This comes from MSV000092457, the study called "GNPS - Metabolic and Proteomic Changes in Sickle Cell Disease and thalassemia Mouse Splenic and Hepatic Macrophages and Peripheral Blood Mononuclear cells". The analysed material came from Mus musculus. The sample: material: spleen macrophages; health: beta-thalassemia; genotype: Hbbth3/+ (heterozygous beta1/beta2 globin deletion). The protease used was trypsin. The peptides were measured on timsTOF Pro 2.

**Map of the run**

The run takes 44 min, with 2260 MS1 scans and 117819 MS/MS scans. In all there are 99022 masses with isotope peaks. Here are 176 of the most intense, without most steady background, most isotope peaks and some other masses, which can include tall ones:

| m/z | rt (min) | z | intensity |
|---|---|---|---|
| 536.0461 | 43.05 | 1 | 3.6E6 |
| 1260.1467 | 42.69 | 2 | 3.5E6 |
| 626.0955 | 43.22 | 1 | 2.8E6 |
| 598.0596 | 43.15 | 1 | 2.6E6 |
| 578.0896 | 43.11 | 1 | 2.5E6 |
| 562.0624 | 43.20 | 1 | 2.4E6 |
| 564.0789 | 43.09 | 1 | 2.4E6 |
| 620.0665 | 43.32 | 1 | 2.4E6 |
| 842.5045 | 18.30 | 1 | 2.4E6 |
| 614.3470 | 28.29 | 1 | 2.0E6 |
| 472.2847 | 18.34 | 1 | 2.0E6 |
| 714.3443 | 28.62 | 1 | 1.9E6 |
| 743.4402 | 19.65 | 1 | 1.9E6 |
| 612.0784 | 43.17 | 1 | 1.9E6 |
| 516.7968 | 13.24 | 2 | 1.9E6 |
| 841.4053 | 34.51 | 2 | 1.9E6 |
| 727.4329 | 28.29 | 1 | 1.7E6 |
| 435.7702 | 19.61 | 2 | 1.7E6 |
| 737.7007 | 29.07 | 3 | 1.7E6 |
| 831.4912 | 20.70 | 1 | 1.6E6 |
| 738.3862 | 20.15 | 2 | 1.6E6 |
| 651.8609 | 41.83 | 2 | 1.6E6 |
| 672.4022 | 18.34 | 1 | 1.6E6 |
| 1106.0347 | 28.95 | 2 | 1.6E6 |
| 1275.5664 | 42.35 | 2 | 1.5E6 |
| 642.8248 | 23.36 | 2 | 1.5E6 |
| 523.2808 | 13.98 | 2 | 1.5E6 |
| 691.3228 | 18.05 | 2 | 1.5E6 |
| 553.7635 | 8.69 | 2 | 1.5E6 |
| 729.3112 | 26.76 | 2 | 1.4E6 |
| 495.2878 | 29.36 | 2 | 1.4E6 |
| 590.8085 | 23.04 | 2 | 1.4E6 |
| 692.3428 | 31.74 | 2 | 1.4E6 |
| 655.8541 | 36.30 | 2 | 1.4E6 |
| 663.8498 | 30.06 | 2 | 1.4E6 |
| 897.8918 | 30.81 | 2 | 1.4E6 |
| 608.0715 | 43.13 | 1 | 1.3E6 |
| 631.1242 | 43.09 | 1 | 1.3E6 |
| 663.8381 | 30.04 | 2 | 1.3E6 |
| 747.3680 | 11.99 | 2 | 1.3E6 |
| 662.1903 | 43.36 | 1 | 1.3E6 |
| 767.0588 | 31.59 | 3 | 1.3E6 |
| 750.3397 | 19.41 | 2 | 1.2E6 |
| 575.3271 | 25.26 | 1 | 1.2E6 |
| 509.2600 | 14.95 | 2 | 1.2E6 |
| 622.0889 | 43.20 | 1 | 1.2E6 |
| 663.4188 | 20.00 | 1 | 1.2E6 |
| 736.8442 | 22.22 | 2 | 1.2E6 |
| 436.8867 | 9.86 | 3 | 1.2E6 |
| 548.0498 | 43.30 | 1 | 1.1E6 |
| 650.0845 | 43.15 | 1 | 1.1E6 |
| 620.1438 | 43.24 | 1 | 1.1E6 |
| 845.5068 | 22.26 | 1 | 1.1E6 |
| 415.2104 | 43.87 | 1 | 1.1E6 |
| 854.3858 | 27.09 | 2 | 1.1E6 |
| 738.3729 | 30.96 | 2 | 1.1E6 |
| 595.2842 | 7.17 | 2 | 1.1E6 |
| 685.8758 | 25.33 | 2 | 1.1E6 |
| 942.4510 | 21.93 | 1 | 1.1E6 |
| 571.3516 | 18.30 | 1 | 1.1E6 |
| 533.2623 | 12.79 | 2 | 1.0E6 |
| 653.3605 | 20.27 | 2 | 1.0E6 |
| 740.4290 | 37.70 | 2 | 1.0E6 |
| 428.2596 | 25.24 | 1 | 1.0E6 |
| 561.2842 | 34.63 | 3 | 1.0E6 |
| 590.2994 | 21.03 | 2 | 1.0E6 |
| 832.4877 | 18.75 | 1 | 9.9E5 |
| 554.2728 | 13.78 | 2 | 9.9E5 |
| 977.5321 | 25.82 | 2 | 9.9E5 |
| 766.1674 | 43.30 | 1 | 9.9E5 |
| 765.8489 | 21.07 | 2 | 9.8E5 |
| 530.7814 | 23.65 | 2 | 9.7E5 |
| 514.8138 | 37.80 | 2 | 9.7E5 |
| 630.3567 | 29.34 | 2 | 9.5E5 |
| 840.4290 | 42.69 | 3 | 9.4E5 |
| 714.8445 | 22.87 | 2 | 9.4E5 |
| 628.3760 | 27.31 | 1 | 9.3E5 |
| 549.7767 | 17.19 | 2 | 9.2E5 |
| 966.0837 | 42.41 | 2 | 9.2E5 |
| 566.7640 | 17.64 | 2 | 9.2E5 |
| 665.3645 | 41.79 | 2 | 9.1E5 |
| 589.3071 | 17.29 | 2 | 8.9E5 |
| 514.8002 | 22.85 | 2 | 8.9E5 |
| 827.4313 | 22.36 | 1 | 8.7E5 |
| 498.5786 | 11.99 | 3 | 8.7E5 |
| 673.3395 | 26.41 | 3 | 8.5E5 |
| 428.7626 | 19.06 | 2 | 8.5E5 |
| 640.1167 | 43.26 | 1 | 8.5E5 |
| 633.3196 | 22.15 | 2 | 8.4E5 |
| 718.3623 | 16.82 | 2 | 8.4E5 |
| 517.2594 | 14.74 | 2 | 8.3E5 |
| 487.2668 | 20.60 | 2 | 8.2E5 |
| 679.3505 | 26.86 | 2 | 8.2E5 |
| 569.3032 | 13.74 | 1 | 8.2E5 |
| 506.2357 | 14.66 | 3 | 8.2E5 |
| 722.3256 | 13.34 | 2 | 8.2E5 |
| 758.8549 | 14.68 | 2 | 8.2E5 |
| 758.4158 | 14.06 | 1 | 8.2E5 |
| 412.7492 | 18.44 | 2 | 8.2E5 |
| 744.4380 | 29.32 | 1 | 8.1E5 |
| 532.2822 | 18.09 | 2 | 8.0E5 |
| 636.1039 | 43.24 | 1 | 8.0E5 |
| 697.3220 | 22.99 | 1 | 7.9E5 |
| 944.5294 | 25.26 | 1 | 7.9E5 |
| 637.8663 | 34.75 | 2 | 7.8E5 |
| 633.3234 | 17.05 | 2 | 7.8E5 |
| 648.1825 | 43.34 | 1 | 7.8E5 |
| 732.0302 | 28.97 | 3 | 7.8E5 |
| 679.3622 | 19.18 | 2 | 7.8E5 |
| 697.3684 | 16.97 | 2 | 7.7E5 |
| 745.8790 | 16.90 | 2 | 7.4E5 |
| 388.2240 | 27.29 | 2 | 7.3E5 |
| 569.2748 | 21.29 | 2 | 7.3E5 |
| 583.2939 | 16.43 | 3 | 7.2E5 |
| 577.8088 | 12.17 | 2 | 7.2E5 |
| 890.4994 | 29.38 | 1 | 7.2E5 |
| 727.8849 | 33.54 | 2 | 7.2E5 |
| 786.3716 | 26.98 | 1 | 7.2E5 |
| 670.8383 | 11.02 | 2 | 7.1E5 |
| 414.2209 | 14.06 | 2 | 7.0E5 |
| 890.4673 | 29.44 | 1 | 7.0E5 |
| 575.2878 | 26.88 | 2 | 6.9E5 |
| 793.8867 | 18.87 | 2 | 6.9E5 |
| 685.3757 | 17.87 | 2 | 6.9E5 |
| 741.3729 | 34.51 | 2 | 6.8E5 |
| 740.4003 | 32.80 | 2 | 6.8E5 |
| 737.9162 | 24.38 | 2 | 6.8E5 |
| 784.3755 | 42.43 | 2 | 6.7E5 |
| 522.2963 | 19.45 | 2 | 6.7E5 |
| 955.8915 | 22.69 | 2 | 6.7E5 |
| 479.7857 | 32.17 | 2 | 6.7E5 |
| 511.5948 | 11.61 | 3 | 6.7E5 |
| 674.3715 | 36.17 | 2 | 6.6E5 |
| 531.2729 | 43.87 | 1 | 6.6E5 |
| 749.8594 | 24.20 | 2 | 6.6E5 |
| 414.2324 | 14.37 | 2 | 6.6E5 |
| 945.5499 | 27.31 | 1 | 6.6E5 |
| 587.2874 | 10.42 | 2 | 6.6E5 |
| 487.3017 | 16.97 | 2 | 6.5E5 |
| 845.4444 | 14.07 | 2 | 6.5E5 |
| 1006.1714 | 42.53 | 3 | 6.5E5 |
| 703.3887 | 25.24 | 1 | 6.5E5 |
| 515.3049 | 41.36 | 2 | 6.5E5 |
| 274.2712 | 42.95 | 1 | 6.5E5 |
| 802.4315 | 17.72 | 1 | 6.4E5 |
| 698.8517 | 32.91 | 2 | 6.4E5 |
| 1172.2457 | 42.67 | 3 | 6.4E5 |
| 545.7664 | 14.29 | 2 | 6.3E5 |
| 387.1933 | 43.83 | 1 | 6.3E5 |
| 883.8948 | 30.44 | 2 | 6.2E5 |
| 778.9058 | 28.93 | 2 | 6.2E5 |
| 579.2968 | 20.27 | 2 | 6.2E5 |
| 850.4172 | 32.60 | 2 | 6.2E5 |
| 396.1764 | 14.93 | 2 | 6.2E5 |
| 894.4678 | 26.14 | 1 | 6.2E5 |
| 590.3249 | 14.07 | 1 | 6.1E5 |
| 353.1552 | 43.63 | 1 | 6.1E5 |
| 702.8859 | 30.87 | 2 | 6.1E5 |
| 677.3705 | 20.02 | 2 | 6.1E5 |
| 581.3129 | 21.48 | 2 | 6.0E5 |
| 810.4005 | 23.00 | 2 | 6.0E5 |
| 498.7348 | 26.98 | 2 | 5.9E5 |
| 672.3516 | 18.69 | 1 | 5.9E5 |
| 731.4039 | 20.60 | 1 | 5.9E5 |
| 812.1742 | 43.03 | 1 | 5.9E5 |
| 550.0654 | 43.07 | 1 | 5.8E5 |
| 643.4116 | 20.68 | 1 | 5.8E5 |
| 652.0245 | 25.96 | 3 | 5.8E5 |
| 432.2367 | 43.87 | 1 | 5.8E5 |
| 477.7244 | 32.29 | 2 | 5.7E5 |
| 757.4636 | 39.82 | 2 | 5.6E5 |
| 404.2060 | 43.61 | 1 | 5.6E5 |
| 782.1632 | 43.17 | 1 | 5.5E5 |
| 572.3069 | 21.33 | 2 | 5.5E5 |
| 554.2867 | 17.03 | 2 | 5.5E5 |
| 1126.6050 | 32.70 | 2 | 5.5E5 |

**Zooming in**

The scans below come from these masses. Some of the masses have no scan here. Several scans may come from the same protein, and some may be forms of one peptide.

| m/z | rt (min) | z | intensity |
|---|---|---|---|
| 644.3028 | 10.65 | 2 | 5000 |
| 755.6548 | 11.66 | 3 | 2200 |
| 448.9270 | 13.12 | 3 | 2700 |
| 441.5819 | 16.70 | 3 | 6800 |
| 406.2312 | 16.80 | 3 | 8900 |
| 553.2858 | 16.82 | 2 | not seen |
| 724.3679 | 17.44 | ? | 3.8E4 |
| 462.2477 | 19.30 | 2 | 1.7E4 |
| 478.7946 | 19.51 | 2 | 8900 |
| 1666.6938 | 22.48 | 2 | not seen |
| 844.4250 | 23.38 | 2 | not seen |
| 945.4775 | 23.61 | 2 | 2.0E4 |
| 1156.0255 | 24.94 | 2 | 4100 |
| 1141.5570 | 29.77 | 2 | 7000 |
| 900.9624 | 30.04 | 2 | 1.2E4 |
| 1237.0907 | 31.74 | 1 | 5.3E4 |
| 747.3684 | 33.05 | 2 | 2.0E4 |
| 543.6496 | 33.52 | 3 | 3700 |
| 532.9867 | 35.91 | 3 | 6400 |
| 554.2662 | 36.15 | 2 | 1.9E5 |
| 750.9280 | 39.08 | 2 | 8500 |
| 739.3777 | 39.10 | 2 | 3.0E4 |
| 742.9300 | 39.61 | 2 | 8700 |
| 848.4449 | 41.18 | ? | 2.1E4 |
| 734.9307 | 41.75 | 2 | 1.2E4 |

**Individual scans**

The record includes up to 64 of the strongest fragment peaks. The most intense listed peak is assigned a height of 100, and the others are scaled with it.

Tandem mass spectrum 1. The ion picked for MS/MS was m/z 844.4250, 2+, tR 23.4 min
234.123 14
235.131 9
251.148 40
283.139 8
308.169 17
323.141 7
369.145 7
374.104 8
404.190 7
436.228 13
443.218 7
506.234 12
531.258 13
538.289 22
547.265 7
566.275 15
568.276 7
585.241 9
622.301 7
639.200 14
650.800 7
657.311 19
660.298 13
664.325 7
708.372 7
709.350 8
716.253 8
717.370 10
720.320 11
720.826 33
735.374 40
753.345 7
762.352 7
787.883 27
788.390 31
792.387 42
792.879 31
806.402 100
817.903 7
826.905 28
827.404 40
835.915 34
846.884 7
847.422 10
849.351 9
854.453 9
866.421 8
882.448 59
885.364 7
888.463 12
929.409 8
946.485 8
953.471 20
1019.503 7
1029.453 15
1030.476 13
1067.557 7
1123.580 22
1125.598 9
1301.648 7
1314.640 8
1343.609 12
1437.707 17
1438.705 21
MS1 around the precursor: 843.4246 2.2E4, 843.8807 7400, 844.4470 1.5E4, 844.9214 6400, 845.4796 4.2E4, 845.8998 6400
Shortlist:
* LHGQEGLFPGNYVEK | 0.99
From: Unconventional myosin-If (Myo1f, P70248)
Explained peaks: 806.40 [y7] | 882.45 [b8] | 735.37 [b7] | 251.15 [b2] | 835.92 [parent-NH3 2+] | 788.39 [y7-H2O] | 787.88 [y14 2+] | 1123.58 [y10] | 538.29 [y4] | 1438.71 [y13 isotope] | 953.47 [y8] | 657.31 [b12 2+] | 308.17 [b3] | 1437.71 [y13] | 531.26 [internal PGNYV] | 660.30 [internal PGNYVE] | 436.23 [b4] | 717.37 [b7-H2O] | 854.45 [a8] | 709.35 [y6] | 547.27 [b5-H2O] | 1019.50 [b10-NH3] | 622.30 [b6]

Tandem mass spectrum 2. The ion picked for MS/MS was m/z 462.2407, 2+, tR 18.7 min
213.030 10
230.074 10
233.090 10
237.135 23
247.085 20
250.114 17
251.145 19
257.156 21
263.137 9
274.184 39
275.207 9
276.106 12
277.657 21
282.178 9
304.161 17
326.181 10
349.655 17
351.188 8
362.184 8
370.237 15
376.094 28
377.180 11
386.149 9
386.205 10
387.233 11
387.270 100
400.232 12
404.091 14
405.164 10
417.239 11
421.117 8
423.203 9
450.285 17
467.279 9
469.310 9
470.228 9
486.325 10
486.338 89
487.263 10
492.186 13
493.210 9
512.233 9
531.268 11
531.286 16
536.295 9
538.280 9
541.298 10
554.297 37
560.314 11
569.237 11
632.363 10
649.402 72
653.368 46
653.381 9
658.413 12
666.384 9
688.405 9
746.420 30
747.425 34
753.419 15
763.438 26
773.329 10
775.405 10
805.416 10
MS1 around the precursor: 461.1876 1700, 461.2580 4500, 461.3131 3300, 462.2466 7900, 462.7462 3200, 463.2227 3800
Shortlist:
* C[Carbamidomethyl]NYVLVR | 0.99
From: Proteoglycan 3 (Prg3, Q9JL95)
Explained peaks: 387.27 [y3] | 486.34 [y4] | 649.40 [y5] | 274.18 [y2] | 746.42 [y6-NH3] | 763.44 [y6] | 257.16 [y2-NH3] | 247.09 [a2] | 377.18 [internal NYV] | 469.31 [y4-NH3] | 421.12 [b3-NH3]

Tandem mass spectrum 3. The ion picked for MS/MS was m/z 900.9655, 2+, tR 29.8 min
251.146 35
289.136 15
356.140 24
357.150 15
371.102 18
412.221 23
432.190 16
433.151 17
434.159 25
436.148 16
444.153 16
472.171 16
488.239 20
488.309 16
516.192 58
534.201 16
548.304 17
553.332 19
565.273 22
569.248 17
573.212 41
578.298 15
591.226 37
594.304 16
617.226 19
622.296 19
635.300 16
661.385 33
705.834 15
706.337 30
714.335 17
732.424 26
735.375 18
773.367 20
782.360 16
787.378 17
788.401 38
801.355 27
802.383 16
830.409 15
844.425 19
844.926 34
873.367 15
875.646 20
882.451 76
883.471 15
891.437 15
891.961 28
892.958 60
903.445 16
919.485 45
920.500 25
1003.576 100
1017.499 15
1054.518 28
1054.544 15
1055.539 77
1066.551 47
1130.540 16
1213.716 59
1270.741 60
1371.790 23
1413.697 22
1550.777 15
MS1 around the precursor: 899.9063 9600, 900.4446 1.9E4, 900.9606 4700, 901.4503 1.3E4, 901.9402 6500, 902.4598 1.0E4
Relative to scan 1, the neutral mass is about 113.08 Da heavier. Recurring here: scan 1's b2, b6, b7 and b8. Moved by the same mass, divided by the ion's charge: scan 1's y7 to 919.49 (y8 here), y8 to 1066.55 (y9 here), y13 to 1550.78 (y14 here), y14 2+ to 844.43 (y15 2+ here).
Shortlist:
* LHGQEGLFPGNYVEKI | 0.90
From: Unconventional myosin-If (Myo1f, P70248)
Explained peaks: 882.45 [b8] | 1066.55 [y9] | 919.49 [y8] | 251.15 [b2] | 844.93 [y15 2+ isotope] | 891.96 [parent-H2O 2+] | 565.27 [b5] | 622.30 [b6] | 844.43 [y15 2+] | 735.38 [b7] | 488.31 [y4] | 1550.78 [y14]

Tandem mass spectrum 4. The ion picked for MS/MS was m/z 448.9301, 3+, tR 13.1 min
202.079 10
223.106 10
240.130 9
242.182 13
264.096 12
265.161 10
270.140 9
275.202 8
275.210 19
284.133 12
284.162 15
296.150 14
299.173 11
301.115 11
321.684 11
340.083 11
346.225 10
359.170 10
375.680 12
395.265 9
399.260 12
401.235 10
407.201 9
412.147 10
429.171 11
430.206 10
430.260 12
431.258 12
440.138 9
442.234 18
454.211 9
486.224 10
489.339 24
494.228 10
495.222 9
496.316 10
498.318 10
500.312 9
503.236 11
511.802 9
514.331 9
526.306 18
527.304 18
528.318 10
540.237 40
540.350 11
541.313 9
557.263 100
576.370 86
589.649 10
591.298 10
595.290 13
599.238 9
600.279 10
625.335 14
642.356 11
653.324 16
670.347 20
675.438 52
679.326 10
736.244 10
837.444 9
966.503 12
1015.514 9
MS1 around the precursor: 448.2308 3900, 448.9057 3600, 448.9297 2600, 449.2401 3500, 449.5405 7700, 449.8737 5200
Shortlist:
* KQANDLVSTLKK | 0.99
From: Unconventional myosin-If (Myo1f, P70248)
Explained peaks: 557.26 [b5] | 576.37 [y5] | 675.44 [y6] | 540.24 [b5-NH3] | 489.34 [y4] | 670.35 [b6] | 275.21 [y2] | 442.23 [b4] | 653.32 [b6-NH3] | 429.17 [internal QAND] | 642.36 [a6] | 301.12 [internal AND] | 240.13 [b2-NH3]

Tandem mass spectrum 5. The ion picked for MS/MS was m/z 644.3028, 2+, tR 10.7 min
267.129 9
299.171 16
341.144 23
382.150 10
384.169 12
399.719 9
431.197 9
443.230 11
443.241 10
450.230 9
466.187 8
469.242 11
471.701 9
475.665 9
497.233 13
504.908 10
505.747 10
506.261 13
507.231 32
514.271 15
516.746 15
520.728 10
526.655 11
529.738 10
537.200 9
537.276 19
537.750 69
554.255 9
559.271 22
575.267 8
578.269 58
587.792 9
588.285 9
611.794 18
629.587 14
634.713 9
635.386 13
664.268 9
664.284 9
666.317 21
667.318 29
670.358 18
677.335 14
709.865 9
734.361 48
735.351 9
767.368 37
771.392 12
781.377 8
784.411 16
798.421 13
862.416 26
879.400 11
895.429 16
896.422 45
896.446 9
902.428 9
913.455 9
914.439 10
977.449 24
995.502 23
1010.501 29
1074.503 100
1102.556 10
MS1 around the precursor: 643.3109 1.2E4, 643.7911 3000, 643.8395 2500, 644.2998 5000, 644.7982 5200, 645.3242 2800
Shortlist:
* NVPDQGVAGM[Oxidation]QR | 0.99
From: Unconventional myosin-If (Myo1f, P70248)
Explained peaks: 1074.50 [y10] | 537.75 [y10 2+] | 578.27 [y5] | 734.36 [y7] | 507.23 [y4] | 1010.50 [y10-CH4SO] | 862.42 [y8] | 977.45 [y9] | 341.14 [internal PDQ] | 670.36 [y7-CH4SO] | 514.27 [y5-CH4SO] | 677.34 [y6] | 798.42 [y8-CH4SO] | 497.23 [internal PDQGV] | 554.26 [b5] | 781.38 [b8]

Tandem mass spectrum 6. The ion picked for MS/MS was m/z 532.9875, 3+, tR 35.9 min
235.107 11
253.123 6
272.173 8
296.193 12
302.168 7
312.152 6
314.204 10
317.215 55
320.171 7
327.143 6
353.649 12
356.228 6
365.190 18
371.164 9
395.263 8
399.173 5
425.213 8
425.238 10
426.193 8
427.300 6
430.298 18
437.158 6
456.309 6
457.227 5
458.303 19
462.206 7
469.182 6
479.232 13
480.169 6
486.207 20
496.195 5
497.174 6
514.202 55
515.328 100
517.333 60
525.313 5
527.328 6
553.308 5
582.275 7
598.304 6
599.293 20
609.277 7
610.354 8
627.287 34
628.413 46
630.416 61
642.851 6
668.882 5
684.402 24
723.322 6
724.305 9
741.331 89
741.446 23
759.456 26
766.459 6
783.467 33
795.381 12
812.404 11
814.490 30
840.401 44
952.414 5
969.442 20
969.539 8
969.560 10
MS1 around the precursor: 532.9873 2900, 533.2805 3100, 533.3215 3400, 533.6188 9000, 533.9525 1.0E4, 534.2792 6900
Shortlist:
* KINQSIVWIGGILR | 0.90
From: Proteoglycan 3 (Prg3, Q9JL95)
Explained peaks: 515.33 [y5] | 628.41 [y6] | 783.47 [b7] | 814.49 [y7] | 684.40 [b6] | 458.30 [y4] | 356.23 [b3] | 553.31 [b5-H2O]
Looks chimeric with: DFNHINVELSLLGK (3+, m/z 533.62): 317.22 [y3] | 430.30 [y4] | 514.20 [b4] | 517.33 [y5] | 627.29 [b5] | 630.42 [y6] | 741.33 [b6] | 759.46 [y7] | 840.40 [b7] | 969.44 [b8]

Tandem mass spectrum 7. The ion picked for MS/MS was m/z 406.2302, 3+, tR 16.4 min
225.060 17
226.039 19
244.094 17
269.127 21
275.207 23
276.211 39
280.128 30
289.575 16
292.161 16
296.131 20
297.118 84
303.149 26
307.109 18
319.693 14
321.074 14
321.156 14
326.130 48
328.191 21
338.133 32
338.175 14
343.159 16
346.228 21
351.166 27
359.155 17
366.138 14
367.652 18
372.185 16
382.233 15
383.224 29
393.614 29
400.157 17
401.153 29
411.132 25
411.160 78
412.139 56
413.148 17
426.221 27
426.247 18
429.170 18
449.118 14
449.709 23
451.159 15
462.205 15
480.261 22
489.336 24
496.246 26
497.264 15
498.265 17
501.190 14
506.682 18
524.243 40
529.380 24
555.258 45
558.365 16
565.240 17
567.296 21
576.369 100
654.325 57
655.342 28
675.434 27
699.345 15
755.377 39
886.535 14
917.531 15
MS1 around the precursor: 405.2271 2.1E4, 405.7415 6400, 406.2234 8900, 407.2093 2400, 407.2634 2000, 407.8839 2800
Relative to scan 4, the neutral mass is about 128.10 Da lighter. Shared peaks include scan 4's y2, y4, y5 and y6. Moved by the same mass: scan 4's b5 to 429.17 (b4 here).
Shortlist:
* QANDLVSTLKK | 0.99
From: Unconventional myosin-If (Myo1f, P70248)
Explained peaks: 576.37 [y5] | 297.12 [b3-NH3] | 411.16 [b4-H2O] | 412.14 [b4-NH3] | 524.24 [b5-H2O] | 675.43 [y6] | 489.34 [y4] | 275.21 [y2] | 296.13 [b3-H2O] | 429.17 [b4] | 343.16 [internal NDL]

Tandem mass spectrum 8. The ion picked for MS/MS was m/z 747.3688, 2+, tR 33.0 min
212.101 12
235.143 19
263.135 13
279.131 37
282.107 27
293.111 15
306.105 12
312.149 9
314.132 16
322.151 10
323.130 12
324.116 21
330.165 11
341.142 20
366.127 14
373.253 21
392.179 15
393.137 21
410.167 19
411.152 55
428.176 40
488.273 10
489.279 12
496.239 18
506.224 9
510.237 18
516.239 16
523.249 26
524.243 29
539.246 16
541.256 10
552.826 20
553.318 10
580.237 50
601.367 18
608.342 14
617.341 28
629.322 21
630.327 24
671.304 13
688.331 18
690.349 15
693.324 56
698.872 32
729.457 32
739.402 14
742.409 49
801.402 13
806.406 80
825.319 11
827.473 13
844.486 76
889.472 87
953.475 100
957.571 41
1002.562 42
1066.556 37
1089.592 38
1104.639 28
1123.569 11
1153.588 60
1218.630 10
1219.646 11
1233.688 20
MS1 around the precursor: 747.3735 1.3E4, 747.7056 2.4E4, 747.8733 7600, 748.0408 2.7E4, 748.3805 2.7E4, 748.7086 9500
Shortlist:
* NPESLFLLEEM[Oxidation]R | 0.99
From: Unconventional myosin-If (Myo1f, P70248)
Explained peaks: 953.48 [y7] | 889.47 [y7-CH4SO] | 806.41 [y6] | 1153.59 [y9] | 693.32 [y5] | 411.15 [b4-NH3] | 580.24 [y4] | 742.41 [y6-CH4SO] | 1002.56 [y8-CH4SO] | 428.18 [b4] | 1089.59 [y9-CH4SO] | 1066.56 [y8] | 524.24 [b5-NH3] | 523.25 [b5-H2O] | 324.12 [b3-NH3] | 629.32 [y5-CH4SO] | 341.14 [b3] | 410.17 [b4-H2O] | 688.33 [b6] | 314.13 [internal PES] | 516.24 [y4-CH4SO] | 690.35 [y11 2+] | 801.40 [b7] | 671.30 [b6-NH3] | 212.10 [b2] | 323.13 [b3-H2O] | 330.17 [internal ESL] | 541.26 [b5] | 1218.63 [y10-CH4SO] | 322.15 [y2]

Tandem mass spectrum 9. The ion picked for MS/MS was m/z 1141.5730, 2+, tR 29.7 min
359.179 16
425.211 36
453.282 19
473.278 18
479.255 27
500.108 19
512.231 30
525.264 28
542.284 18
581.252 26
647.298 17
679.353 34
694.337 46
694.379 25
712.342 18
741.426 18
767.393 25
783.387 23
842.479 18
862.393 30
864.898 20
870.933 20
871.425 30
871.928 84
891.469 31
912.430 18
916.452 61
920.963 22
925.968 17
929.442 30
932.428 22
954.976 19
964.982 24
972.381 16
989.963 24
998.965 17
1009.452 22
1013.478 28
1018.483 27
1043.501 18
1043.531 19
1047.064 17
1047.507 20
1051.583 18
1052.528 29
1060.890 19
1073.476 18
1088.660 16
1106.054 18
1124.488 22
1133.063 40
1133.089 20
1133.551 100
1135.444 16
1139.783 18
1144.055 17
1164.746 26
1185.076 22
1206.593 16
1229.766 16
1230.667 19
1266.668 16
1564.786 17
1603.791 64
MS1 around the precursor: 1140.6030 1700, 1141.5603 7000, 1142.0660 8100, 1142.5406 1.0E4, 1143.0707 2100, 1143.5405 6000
Shortlist:
* GNLASVHSYSFNYQIQNLAR | 0.90
From: Proteoglycan 3 (Prg3, Q9JL95)
Explained peaks: 1603.79 [y13] | 1133.06 [parent-NH3 2+] | 425.21 [b5-H2O] | 679.35 [b7] | 929.44 [b9] | 525.26 [b6-NH3] | 1047.51 [y18-NH3 2+] | 870.93 [y14 2+] | 954.98 [y16-H2O 2+] | 542.28 [b6] | 473.28 [y4] | 842.48 [y7] | 912.43 [b9-NH3] | 1266.67 [y10]

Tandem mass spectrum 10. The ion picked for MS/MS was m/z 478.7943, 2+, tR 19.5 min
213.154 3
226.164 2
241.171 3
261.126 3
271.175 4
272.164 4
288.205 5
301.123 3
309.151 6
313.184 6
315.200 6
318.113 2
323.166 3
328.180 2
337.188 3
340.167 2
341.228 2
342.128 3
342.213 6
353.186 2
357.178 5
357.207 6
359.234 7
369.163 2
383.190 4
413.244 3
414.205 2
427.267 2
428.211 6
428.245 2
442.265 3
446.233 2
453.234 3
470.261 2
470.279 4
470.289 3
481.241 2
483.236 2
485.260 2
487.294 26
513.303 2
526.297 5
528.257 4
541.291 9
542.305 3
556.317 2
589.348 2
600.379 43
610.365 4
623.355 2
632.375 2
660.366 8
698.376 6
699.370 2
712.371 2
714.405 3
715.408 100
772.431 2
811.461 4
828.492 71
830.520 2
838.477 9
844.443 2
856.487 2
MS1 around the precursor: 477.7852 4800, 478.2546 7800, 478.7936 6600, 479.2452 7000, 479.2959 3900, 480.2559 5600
Shortlist:
* KLDIQALR | 0.99
From: Unconventional myosin-If (Myo1f, P70248)
Explained peaks: 715.41 [y6] | 828.49 [y7] | 600.38 [y5] | 487.29 [y4] | 359.23 [y3] | 357.21 [b3] | 698.38 [y6-NH3] | 428.21 [internal DIQA] | 313.18 [internal IQA] | 342.21 [y3-NH3] | 288.21 [y2] | 811.46 [y7-NH3] | 271.18 [y2-NH3] | 470.28 [y4-NH3] | 470.29 [b4] | 470.26 [internal LDIQ] | 341.23 [y3-H2O]

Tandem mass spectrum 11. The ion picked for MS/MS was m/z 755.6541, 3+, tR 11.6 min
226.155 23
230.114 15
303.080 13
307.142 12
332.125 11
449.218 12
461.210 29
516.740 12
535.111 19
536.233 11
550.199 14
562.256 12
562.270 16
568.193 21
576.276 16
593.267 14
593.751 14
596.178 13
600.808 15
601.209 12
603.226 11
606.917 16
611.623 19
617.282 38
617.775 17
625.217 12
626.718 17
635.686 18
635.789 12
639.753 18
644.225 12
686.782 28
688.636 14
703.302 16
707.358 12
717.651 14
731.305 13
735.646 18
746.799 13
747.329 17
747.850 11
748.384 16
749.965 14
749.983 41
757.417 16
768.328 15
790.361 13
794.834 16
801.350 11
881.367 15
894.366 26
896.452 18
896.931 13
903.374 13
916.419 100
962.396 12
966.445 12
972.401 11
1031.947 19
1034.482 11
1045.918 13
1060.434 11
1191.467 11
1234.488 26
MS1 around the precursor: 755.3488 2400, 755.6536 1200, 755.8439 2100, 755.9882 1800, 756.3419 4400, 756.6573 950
Shortlist:
* DSAC[Carbamidomethyl]PKEEDTTHFQGTPGC[Carbamidomethyl]K | 0.90
From: Proteoglycan 3 (Prg3, Q9JL95)
Explained peaks: 916.42 [y16 2+] | 749.98 [parent-NH3 3+] | 617.28 [y11 2+] | 461.21 [y4] | 1234.49 [b11] | 894.37 [b16-NH3 2+] | 1031.95 [y18 2+] | 794.83 [y14-H2O 2+] | 562.27 [y5] | 307.14 [y2]

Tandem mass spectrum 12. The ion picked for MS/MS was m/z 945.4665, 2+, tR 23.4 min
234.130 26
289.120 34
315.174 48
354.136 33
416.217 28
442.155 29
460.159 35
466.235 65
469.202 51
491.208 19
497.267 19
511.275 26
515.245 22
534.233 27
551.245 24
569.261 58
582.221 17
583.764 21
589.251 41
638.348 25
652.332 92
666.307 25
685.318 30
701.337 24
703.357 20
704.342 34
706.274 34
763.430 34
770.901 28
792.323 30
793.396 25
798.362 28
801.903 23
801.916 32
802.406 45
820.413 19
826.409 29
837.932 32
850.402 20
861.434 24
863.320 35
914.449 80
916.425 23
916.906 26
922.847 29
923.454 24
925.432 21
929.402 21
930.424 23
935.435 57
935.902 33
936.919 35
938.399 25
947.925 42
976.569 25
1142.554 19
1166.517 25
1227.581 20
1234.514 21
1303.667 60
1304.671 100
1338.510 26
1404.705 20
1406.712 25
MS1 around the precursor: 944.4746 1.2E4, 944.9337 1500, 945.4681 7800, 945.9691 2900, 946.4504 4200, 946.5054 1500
Shortlist:
* [Acetyl]-SSAPTTPPSVDKVDGFSR | 0.60
From: Serine/threonine-protein phosphatase 2A 56 kDa regulatory subunit epsilon isoform (Ppp2r5e, Q61151), if the peptide is right
Explained peaks: 652.33 [y12 2+] | 466.24 [y4] | 1303.67 [y12] | 569.26 [b6-H2O] | 704.34 [b14-NH3 2+] | 801.92 [y15 2+] | 793.40 [y15-NH3 2+] | 666.31 [b7-H2O] | 923.45 [y8] | 850.40 [b9-H2O] | 1404.71 [y13]

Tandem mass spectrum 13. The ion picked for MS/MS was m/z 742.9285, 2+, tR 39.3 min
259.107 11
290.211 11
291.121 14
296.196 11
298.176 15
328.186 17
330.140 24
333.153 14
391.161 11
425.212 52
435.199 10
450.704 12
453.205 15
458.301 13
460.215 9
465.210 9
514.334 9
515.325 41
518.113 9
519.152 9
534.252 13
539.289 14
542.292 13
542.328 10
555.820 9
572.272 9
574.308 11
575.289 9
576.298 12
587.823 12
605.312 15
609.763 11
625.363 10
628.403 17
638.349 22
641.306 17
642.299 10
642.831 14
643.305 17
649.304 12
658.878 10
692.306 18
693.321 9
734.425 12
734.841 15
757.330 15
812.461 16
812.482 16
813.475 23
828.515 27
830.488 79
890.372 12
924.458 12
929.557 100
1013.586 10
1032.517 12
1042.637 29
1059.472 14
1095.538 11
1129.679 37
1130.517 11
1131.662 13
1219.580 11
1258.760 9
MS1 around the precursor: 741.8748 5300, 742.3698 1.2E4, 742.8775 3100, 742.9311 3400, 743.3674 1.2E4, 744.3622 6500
Against scan 6, this peptide measures about 112.10 Da lighter. Shared peaks include scan 6's y4, y5 and y6.
Shortlist:
* INQSIVW[Oxidation]IGGILR | 0.90
From: Proteoglycan 3 (Prg3, Q9JL95)
Explained peaks: 929.56 [y8] | 830.49 [y7] | 425.21 [b4-H2O] | 515.33 [y5] | 1129.68 [y10] | 1042.64 [y9] | 330.14 [internal NQS] | 813.48 [y7-NH3] | 638.35 [b6-NH3] | 628.40 [y6] | 539.29 [b5-NH3] | 458.30 [y4] | 734.43 [parent-NH3 2+]

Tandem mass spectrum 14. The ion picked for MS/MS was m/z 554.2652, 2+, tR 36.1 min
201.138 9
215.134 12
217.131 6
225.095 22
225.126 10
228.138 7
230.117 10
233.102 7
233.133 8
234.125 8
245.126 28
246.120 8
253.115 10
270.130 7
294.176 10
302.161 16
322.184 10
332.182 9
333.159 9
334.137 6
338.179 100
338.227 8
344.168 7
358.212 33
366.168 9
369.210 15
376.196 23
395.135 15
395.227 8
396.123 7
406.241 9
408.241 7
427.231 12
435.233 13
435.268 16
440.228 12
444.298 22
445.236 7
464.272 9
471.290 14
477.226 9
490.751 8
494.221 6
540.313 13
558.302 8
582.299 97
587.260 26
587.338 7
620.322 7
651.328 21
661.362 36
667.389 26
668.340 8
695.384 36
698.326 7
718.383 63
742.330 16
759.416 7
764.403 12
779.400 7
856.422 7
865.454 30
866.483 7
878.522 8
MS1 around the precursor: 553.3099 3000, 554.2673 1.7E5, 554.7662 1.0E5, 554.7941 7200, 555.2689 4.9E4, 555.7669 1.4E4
Shortlist:
* SHLPFIC[Carbamidomethyl]SF | 0.99
From: Proteoglycan 3 (Prg3, Q9JL95)
Explained peaks: 338.18 [b3] | 582.30 [b5] | 695.38 [b6] | 358.21 [internal LPF] | 667.39 [a6] | 225.10 [b2] | 395.14 [y3-H2O] | 471.29 [internal LPFI] | 435.23 [b4] | 253.12 [y2]

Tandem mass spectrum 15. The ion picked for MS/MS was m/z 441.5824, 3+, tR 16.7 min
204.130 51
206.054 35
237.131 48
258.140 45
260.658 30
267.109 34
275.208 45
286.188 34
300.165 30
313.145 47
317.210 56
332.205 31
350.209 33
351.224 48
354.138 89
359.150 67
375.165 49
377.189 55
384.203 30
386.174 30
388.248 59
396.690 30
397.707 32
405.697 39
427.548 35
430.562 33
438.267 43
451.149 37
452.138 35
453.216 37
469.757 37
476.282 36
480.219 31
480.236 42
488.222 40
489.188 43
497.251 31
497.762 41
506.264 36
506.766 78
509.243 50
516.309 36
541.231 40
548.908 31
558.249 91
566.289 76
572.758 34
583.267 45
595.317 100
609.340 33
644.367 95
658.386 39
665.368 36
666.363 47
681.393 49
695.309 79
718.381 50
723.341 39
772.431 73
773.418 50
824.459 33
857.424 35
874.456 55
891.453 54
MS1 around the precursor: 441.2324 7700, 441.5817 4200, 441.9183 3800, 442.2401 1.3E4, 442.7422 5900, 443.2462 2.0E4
Shortlist:
* VLVHTDAAQALGK | 0.99
From: Selenocysteine lyase (Scly, Q9JLI6)
Explained peaks: 388.25 [y4] | 874.46 [y9] | 204.13 [y2] | 718.38 [b7-H2O] | 773.42 [y8] | 658.39 [y7] | 506.26 [y10 2+] | 516.31 [y5] | 665.37 [b6] | 857.42 [y9-NH3] | 497.25 [y10-H2O 2+]

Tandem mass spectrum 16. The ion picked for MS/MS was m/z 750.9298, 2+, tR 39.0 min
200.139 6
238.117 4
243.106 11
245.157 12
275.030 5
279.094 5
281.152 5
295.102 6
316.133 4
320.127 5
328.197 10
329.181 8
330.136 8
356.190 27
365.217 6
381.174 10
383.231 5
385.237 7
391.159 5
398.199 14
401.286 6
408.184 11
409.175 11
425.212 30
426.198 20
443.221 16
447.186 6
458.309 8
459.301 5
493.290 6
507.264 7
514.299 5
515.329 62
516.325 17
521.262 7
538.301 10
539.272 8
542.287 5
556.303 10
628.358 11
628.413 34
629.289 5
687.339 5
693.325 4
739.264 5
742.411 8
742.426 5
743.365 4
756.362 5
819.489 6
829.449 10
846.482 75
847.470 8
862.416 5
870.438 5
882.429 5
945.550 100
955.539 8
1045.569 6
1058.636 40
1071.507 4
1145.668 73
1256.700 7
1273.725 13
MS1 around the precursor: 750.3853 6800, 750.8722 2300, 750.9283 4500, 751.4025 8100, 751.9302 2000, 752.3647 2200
Compared with scan 13, this peptide measures about 16.00 Da heavier. Recurring here: that scan's y4, y5 and y6. Shifted by that mass: scan 13's y7 to 846.48, y8 to 945.55, y9 to 1058.64, y10 to 1145.67.
Shortlist:
* INQSIVW[Dioxidation]IGGILR | 0.90
From: Proteoglycan 3 (Prg3, Q9JL95)
Explained peaks: 945.55 [y8] | 846.48 [y7] | 1145.67 [y10] | 515.33 [y5] | 1058.64 [y9] | 628.41 [y6] | 425.21 [b4-H2O] | 356.19 [b3] | 426.20 [b4-NH3] | 443.22 [b4] | 1273.73 [y11] | 243.11 [internal NQ] | 628.36 [y11-H2O 2+] | 556.30 [b5] | 328.20 [a3] | 829.45 [y7-NH3] | 538.30 [b5-H2O] | 329.18 [internal QSI] | 742.41 [parent-NH3 2+] | 458.31 [y4] | 1256.70 [y11-NH3] | 401.29 [y3] | 200.14 [a2]

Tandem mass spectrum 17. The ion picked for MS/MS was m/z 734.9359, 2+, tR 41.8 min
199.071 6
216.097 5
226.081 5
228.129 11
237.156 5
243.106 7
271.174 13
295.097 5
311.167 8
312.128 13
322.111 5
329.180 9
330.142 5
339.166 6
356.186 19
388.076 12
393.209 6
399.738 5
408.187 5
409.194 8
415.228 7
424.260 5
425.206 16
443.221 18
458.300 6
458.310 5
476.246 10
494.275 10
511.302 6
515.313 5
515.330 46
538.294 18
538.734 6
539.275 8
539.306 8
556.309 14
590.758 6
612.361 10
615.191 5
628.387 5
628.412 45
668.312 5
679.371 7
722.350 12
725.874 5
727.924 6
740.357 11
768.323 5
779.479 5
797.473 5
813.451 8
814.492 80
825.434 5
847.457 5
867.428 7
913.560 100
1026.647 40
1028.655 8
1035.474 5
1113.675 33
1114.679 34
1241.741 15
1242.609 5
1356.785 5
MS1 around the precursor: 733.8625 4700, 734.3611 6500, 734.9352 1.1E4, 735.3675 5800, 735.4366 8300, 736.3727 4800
Relative to scan 13, this peptide measures about 15.99 Da lighter. The peaks in common include scan 13's y4, y5 and y6. Shifted by that mass: that scan's y7 to 814.49, y8 to 913.56, y9 to 1026.65, y10 to 1113.68.
Shortlist:
* INQSIVWIGGILR | 0.99
From: Proteoglycan 3 (Prg3, Q9JL95)
Explained peaks: 913.56 [y8] | 814.49 [y7] | 515.33 [y5] | 628.41 [y6] | 1026.65 [y9] | 1114.68 [y10 isotope] | 1113.68 [y10] | 443.22 [b4] | 538.29 [b5-H2O] | 1241.74 [y11] | 556.31 [b5] | 271.17 [y2-NH3] | 312.13 [internal NQS-H2O] | 612.36 [y11-H2O 2+] | 329.18 [internal QSI] | 243.11 [internal NQ] | 415.23 [a4] | 339.17 [b3-NH3] | 797.47 [y7-NH3] | 330.14 [internal NQS] | 216.10 [internal QS] | 458.31 [y4]

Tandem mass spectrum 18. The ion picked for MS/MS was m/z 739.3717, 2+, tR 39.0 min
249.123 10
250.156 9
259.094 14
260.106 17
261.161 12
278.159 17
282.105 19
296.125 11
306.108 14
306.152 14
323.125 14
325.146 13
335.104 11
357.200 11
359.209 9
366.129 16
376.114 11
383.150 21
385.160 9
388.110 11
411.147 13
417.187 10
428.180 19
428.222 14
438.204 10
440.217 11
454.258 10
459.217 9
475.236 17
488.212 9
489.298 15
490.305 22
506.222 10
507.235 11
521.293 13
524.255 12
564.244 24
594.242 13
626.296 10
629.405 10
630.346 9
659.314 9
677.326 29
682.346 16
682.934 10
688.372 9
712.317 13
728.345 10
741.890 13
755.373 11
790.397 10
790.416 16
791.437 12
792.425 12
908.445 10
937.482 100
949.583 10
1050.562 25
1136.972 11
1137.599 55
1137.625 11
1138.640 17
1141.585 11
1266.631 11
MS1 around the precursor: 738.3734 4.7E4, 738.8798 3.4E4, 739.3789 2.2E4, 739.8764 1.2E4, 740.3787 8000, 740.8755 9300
Compared with scan 8, the neutral mass is about 15.99 Da lighter. The peaks in common include that scan's b4. Shifted by that mass: scan 8's y4 to 564.24, y5 to 677.33, y6 to 790.42, y7 to 937.48, y8 to 1050.56.
Shortlist:
* NPESLFLLEEMR | 0.99
From: Unconventional myosin-If (Myo1f, P70248)
Explained peaks: 937.48 [y7] | 1137.60 [y9] | 677.33 [y5] | 1050.56 [y8] | 564.24 [y4] | 428.18 [b4] | 790.42 [y6] | 682.35 [y11 2+] | 411.15 [b4-NH3] | 1266.63 [y10] | 417.19 [y3-H2O] | 659.31 [y5-H2O]

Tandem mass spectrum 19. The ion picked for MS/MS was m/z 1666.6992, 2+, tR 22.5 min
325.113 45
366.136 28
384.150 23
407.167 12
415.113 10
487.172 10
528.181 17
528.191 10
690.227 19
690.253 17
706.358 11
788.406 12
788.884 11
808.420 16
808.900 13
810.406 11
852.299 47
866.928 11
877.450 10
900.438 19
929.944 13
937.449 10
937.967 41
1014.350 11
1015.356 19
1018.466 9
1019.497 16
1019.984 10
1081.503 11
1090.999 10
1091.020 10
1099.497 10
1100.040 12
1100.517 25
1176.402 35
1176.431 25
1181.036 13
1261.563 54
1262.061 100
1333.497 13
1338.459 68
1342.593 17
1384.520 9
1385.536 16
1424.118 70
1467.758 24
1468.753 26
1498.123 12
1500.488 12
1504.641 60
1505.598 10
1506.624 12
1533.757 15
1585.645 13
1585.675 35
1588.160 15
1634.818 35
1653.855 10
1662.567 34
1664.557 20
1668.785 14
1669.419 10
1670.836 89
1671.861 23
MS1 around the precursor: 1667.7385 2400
Shortlist: none found

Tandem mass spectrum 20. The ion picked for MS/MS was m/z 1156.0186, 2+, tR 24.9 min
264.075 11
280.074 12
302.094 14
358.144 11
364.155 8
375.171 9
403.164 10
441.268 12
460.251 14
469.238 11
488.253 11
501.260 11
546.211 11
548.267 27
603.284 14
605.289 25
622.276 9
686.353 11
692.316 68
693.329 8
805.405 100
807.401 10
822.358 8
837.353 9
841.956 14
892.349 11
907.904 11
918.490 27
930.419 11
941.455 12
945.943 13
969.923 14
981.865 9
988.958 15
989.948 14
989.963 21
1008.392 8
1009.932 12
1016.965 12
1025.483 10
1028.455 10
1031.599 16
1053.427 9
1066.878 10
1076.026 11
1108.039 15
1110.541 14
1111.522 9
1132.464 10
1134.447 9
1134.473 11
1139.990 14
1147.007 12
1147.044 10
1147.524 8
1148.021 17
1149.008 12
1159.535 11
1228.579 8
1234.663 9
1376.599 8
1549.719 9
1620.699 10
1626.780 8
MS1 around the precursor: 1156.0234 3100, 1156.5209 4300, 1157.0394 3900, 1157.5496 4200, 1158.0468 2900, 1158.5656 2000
Shortlist:
* NM[Oxidation]LIDC[Carbamidomethyl]ENQC[Carbamidomethyl]VIISGESGAGK | 0.99
From: Unconventional myosin-If (Myo1f, P70248)
Explained peaks: 805.41 [y9] | 692.32 [y8] | 548.27 [y6] | 918.49 [y10] | 605.29 [y7] | 603.28 [b5] | 1016.97 [y19-NH3 2+] | 1147.01 [parent-H2O 2+] | 488.25 [b4] | 358.14 [b3-NH3] | 892.35 [b7] | 1025.48 [y19 2+] | 1134.45 [b9] | 375.17 [b3]

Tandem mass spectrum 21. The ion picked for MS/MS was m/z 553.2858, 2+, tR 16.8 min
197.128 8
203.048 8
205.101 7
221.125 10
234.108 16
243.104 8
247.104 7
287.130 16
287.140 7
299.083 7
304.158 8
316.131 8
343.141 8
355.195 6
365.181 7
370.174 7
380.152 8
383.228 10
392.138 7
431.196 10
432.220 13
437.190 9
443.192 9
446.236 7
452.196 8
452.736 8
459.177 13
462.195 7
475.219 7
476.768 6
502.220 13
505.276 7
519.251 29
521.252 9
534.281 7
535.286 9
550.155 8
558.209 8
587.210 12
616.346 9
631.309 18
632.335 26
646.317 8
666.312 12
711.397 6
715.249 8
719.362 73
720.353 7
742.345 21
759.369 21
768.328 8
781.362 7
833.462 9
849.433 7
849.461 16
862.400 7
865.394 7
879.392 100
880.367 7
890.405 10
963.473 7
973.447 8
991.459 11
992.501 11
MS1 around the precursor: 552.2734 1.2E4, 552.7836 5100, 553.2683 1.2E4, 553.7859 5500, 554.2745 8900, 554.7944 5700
Shortlist:
* LLC[Carbamidomethyl]SISQER | 0.99
From: Protein C19orf12 homolog (Q8WUR0)
Explained peaks: 879.39 [y7] | 719.36 [y6] | 519.25 [y4] | 632.34 [y5] | 287.13 [y2-NH3] | 432.22 [y3] | 502.22 [y4-NH3] | 992.50 [y8] | 431.20 [y7-H2O 2+] | 304.16 [y2]

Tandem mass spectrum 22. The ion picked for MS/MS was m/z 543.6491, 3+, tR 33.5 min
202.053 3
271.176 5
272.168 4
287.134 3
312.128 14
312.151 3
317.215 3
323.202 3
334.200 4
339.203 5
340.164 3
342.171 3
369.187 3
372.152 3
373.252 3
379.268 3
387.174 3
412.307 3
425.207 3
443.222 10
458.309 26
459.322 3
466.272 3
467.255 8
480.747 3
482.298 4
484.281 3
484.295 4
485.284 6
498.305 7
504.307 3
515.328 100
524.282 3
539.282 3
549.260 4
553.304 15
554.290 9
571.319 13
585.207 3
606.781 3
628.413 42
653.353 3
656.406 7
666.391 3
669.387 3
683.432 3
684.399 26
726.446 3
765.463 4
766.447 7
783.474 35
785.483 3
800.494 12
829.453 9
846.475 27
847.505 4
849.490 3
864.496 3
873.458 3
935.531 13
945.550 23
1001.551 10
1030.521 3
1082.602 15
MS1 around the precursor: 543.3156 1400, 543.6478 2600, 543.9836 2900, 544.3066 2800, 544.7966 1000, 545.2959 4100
Compared with scan 6, the neutral mass is about 31.98 Da heavier. Shared peaks include scan 6's b6, b7, y4, y5 and y6. Moved by the same mass: that scan's y7 to 846.48.
Shortlist:
* KINQSIVW[Dioxidation]IGGILR | 0.90
From: Proteoglycan 3 (Prg3, Q9JL95)
Explained peaks: 515.33 [y5] | 628.41 [y6] | 783.47 [b7] | 846.48 [y7] | 684.40 [b6] | 458.31 [y4] | 945.55 [y8] | 553.30 [b5-H2O] | 571.32 [b5] | 1001.55 [b8] | 443.22 [internal INQS] | 829.45 [y7-NH3] | 554.29 [b5-NH3] | 467.26 [b4-NH3] | 766.45 [b7-NH3] | 498.31 [y5-NH3] | 656.41 [a6] | 271.18 [y2-NH3] | 339.20 [b3-NH3] | 765.46 [b7-H2O] | 484.30 [b4] | 666.39 [b6-H2O] | 466.27 [b4-H2O]

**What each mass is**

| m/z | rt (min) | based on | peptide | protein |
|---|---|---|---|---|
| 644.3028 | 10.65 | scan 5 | NVPDQGVAGM[Oxidation]QR | Myo1f |
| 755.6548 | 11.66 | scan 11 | DSAC[Carbamidomethyl]PKEEDTTHFQGTPGC[Carbamidomethyl]K | Prg3 |
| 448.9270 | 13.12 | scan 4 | KQANDLVSTLKK | Myo1f |
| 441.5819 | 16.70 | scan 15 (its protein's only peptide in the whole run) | VLVHTDAAQALGK | Scly (rests on one peptide) |
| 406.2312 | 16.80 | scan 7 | QANDLVSTLKK | Myo1f |
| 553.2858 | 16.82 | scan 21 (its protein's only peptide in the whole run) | LLC[Carbamidomethyl]SISQER | Protein C19orf12 homolog (Q8WUR0) (rests on one peptide) |
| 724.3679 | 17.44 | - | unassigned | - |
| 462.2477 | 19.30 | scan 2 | C[Carbamidomethyl]NYVLVR | Prg3 |
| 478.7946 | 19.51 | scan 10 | KLDIQALR | Myo1f |
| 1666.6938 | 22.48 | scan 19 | unassigned | - |
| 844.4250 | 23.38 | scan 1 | LHGQEGLFPGNYVEK | Myo1f |
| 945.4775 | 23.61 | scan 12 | [Acetyl]-SSAPTTPPSVDKVDGFSR (uncertain) | Ppp2r5e, if the peptide is right |
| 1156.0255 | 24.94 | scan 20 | NM[Oxidation]LIDC[Carbamidomethyl]ENQC[Carbamidomethyl]VIISGESGAGK | Myo1f |
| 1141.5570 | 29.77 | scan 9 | GNLASVHSYSFNYQIQNLAR | Prg3 |
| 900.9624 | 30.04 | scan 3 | LHGQEGLFPGNYVEKI | Myo1f |
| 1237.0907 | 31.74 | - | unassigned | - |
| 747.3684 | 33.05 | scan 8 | NPESLFLLEEM[Oxidation]R | Myo1f |
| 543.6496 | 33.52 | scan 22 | KINQSIVW[Dioxidation]IGGILR | Prg3 |
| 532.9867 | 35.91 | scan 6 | KINQSIVWIGGILR | Prg3 |
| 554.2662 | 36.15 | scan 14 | SHLPFIC[Carbamidomethyl]SF | Prg3 |
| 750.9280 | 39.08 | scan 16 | INQSIVW[Dioxidation]IGGILR | Prg3 |
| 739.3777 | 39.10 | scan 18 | NPESLFLLEEMR | Myo1f |
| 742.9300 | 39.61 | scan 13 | INQSIVW[Oxidation]IGGILR | Prg3 |
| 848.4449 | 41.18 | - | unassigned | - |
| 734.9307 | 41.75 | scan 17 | INQSIVWIGGILR | Prg3 |

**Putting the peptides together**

- Scans 1, 3, 4, 5, 7, 8, 10, 18 and 20: 8 peptides of Unconventional myosin-If (Myo1f, P70248). These scans cover residues 96-116, 565-576, 678-689, 813-820, 1011-1022 and 1084-1099 of its 1099 residues.
- Scans 2, 6, 9, 11, 13, 14, 16, 17 and 22: 6 peptides of Proteoglycan 3 (Prg3, Q9JL95). These scans cover residues 87-106, 108-114, 132-165 and 214-222 of its 222 residues.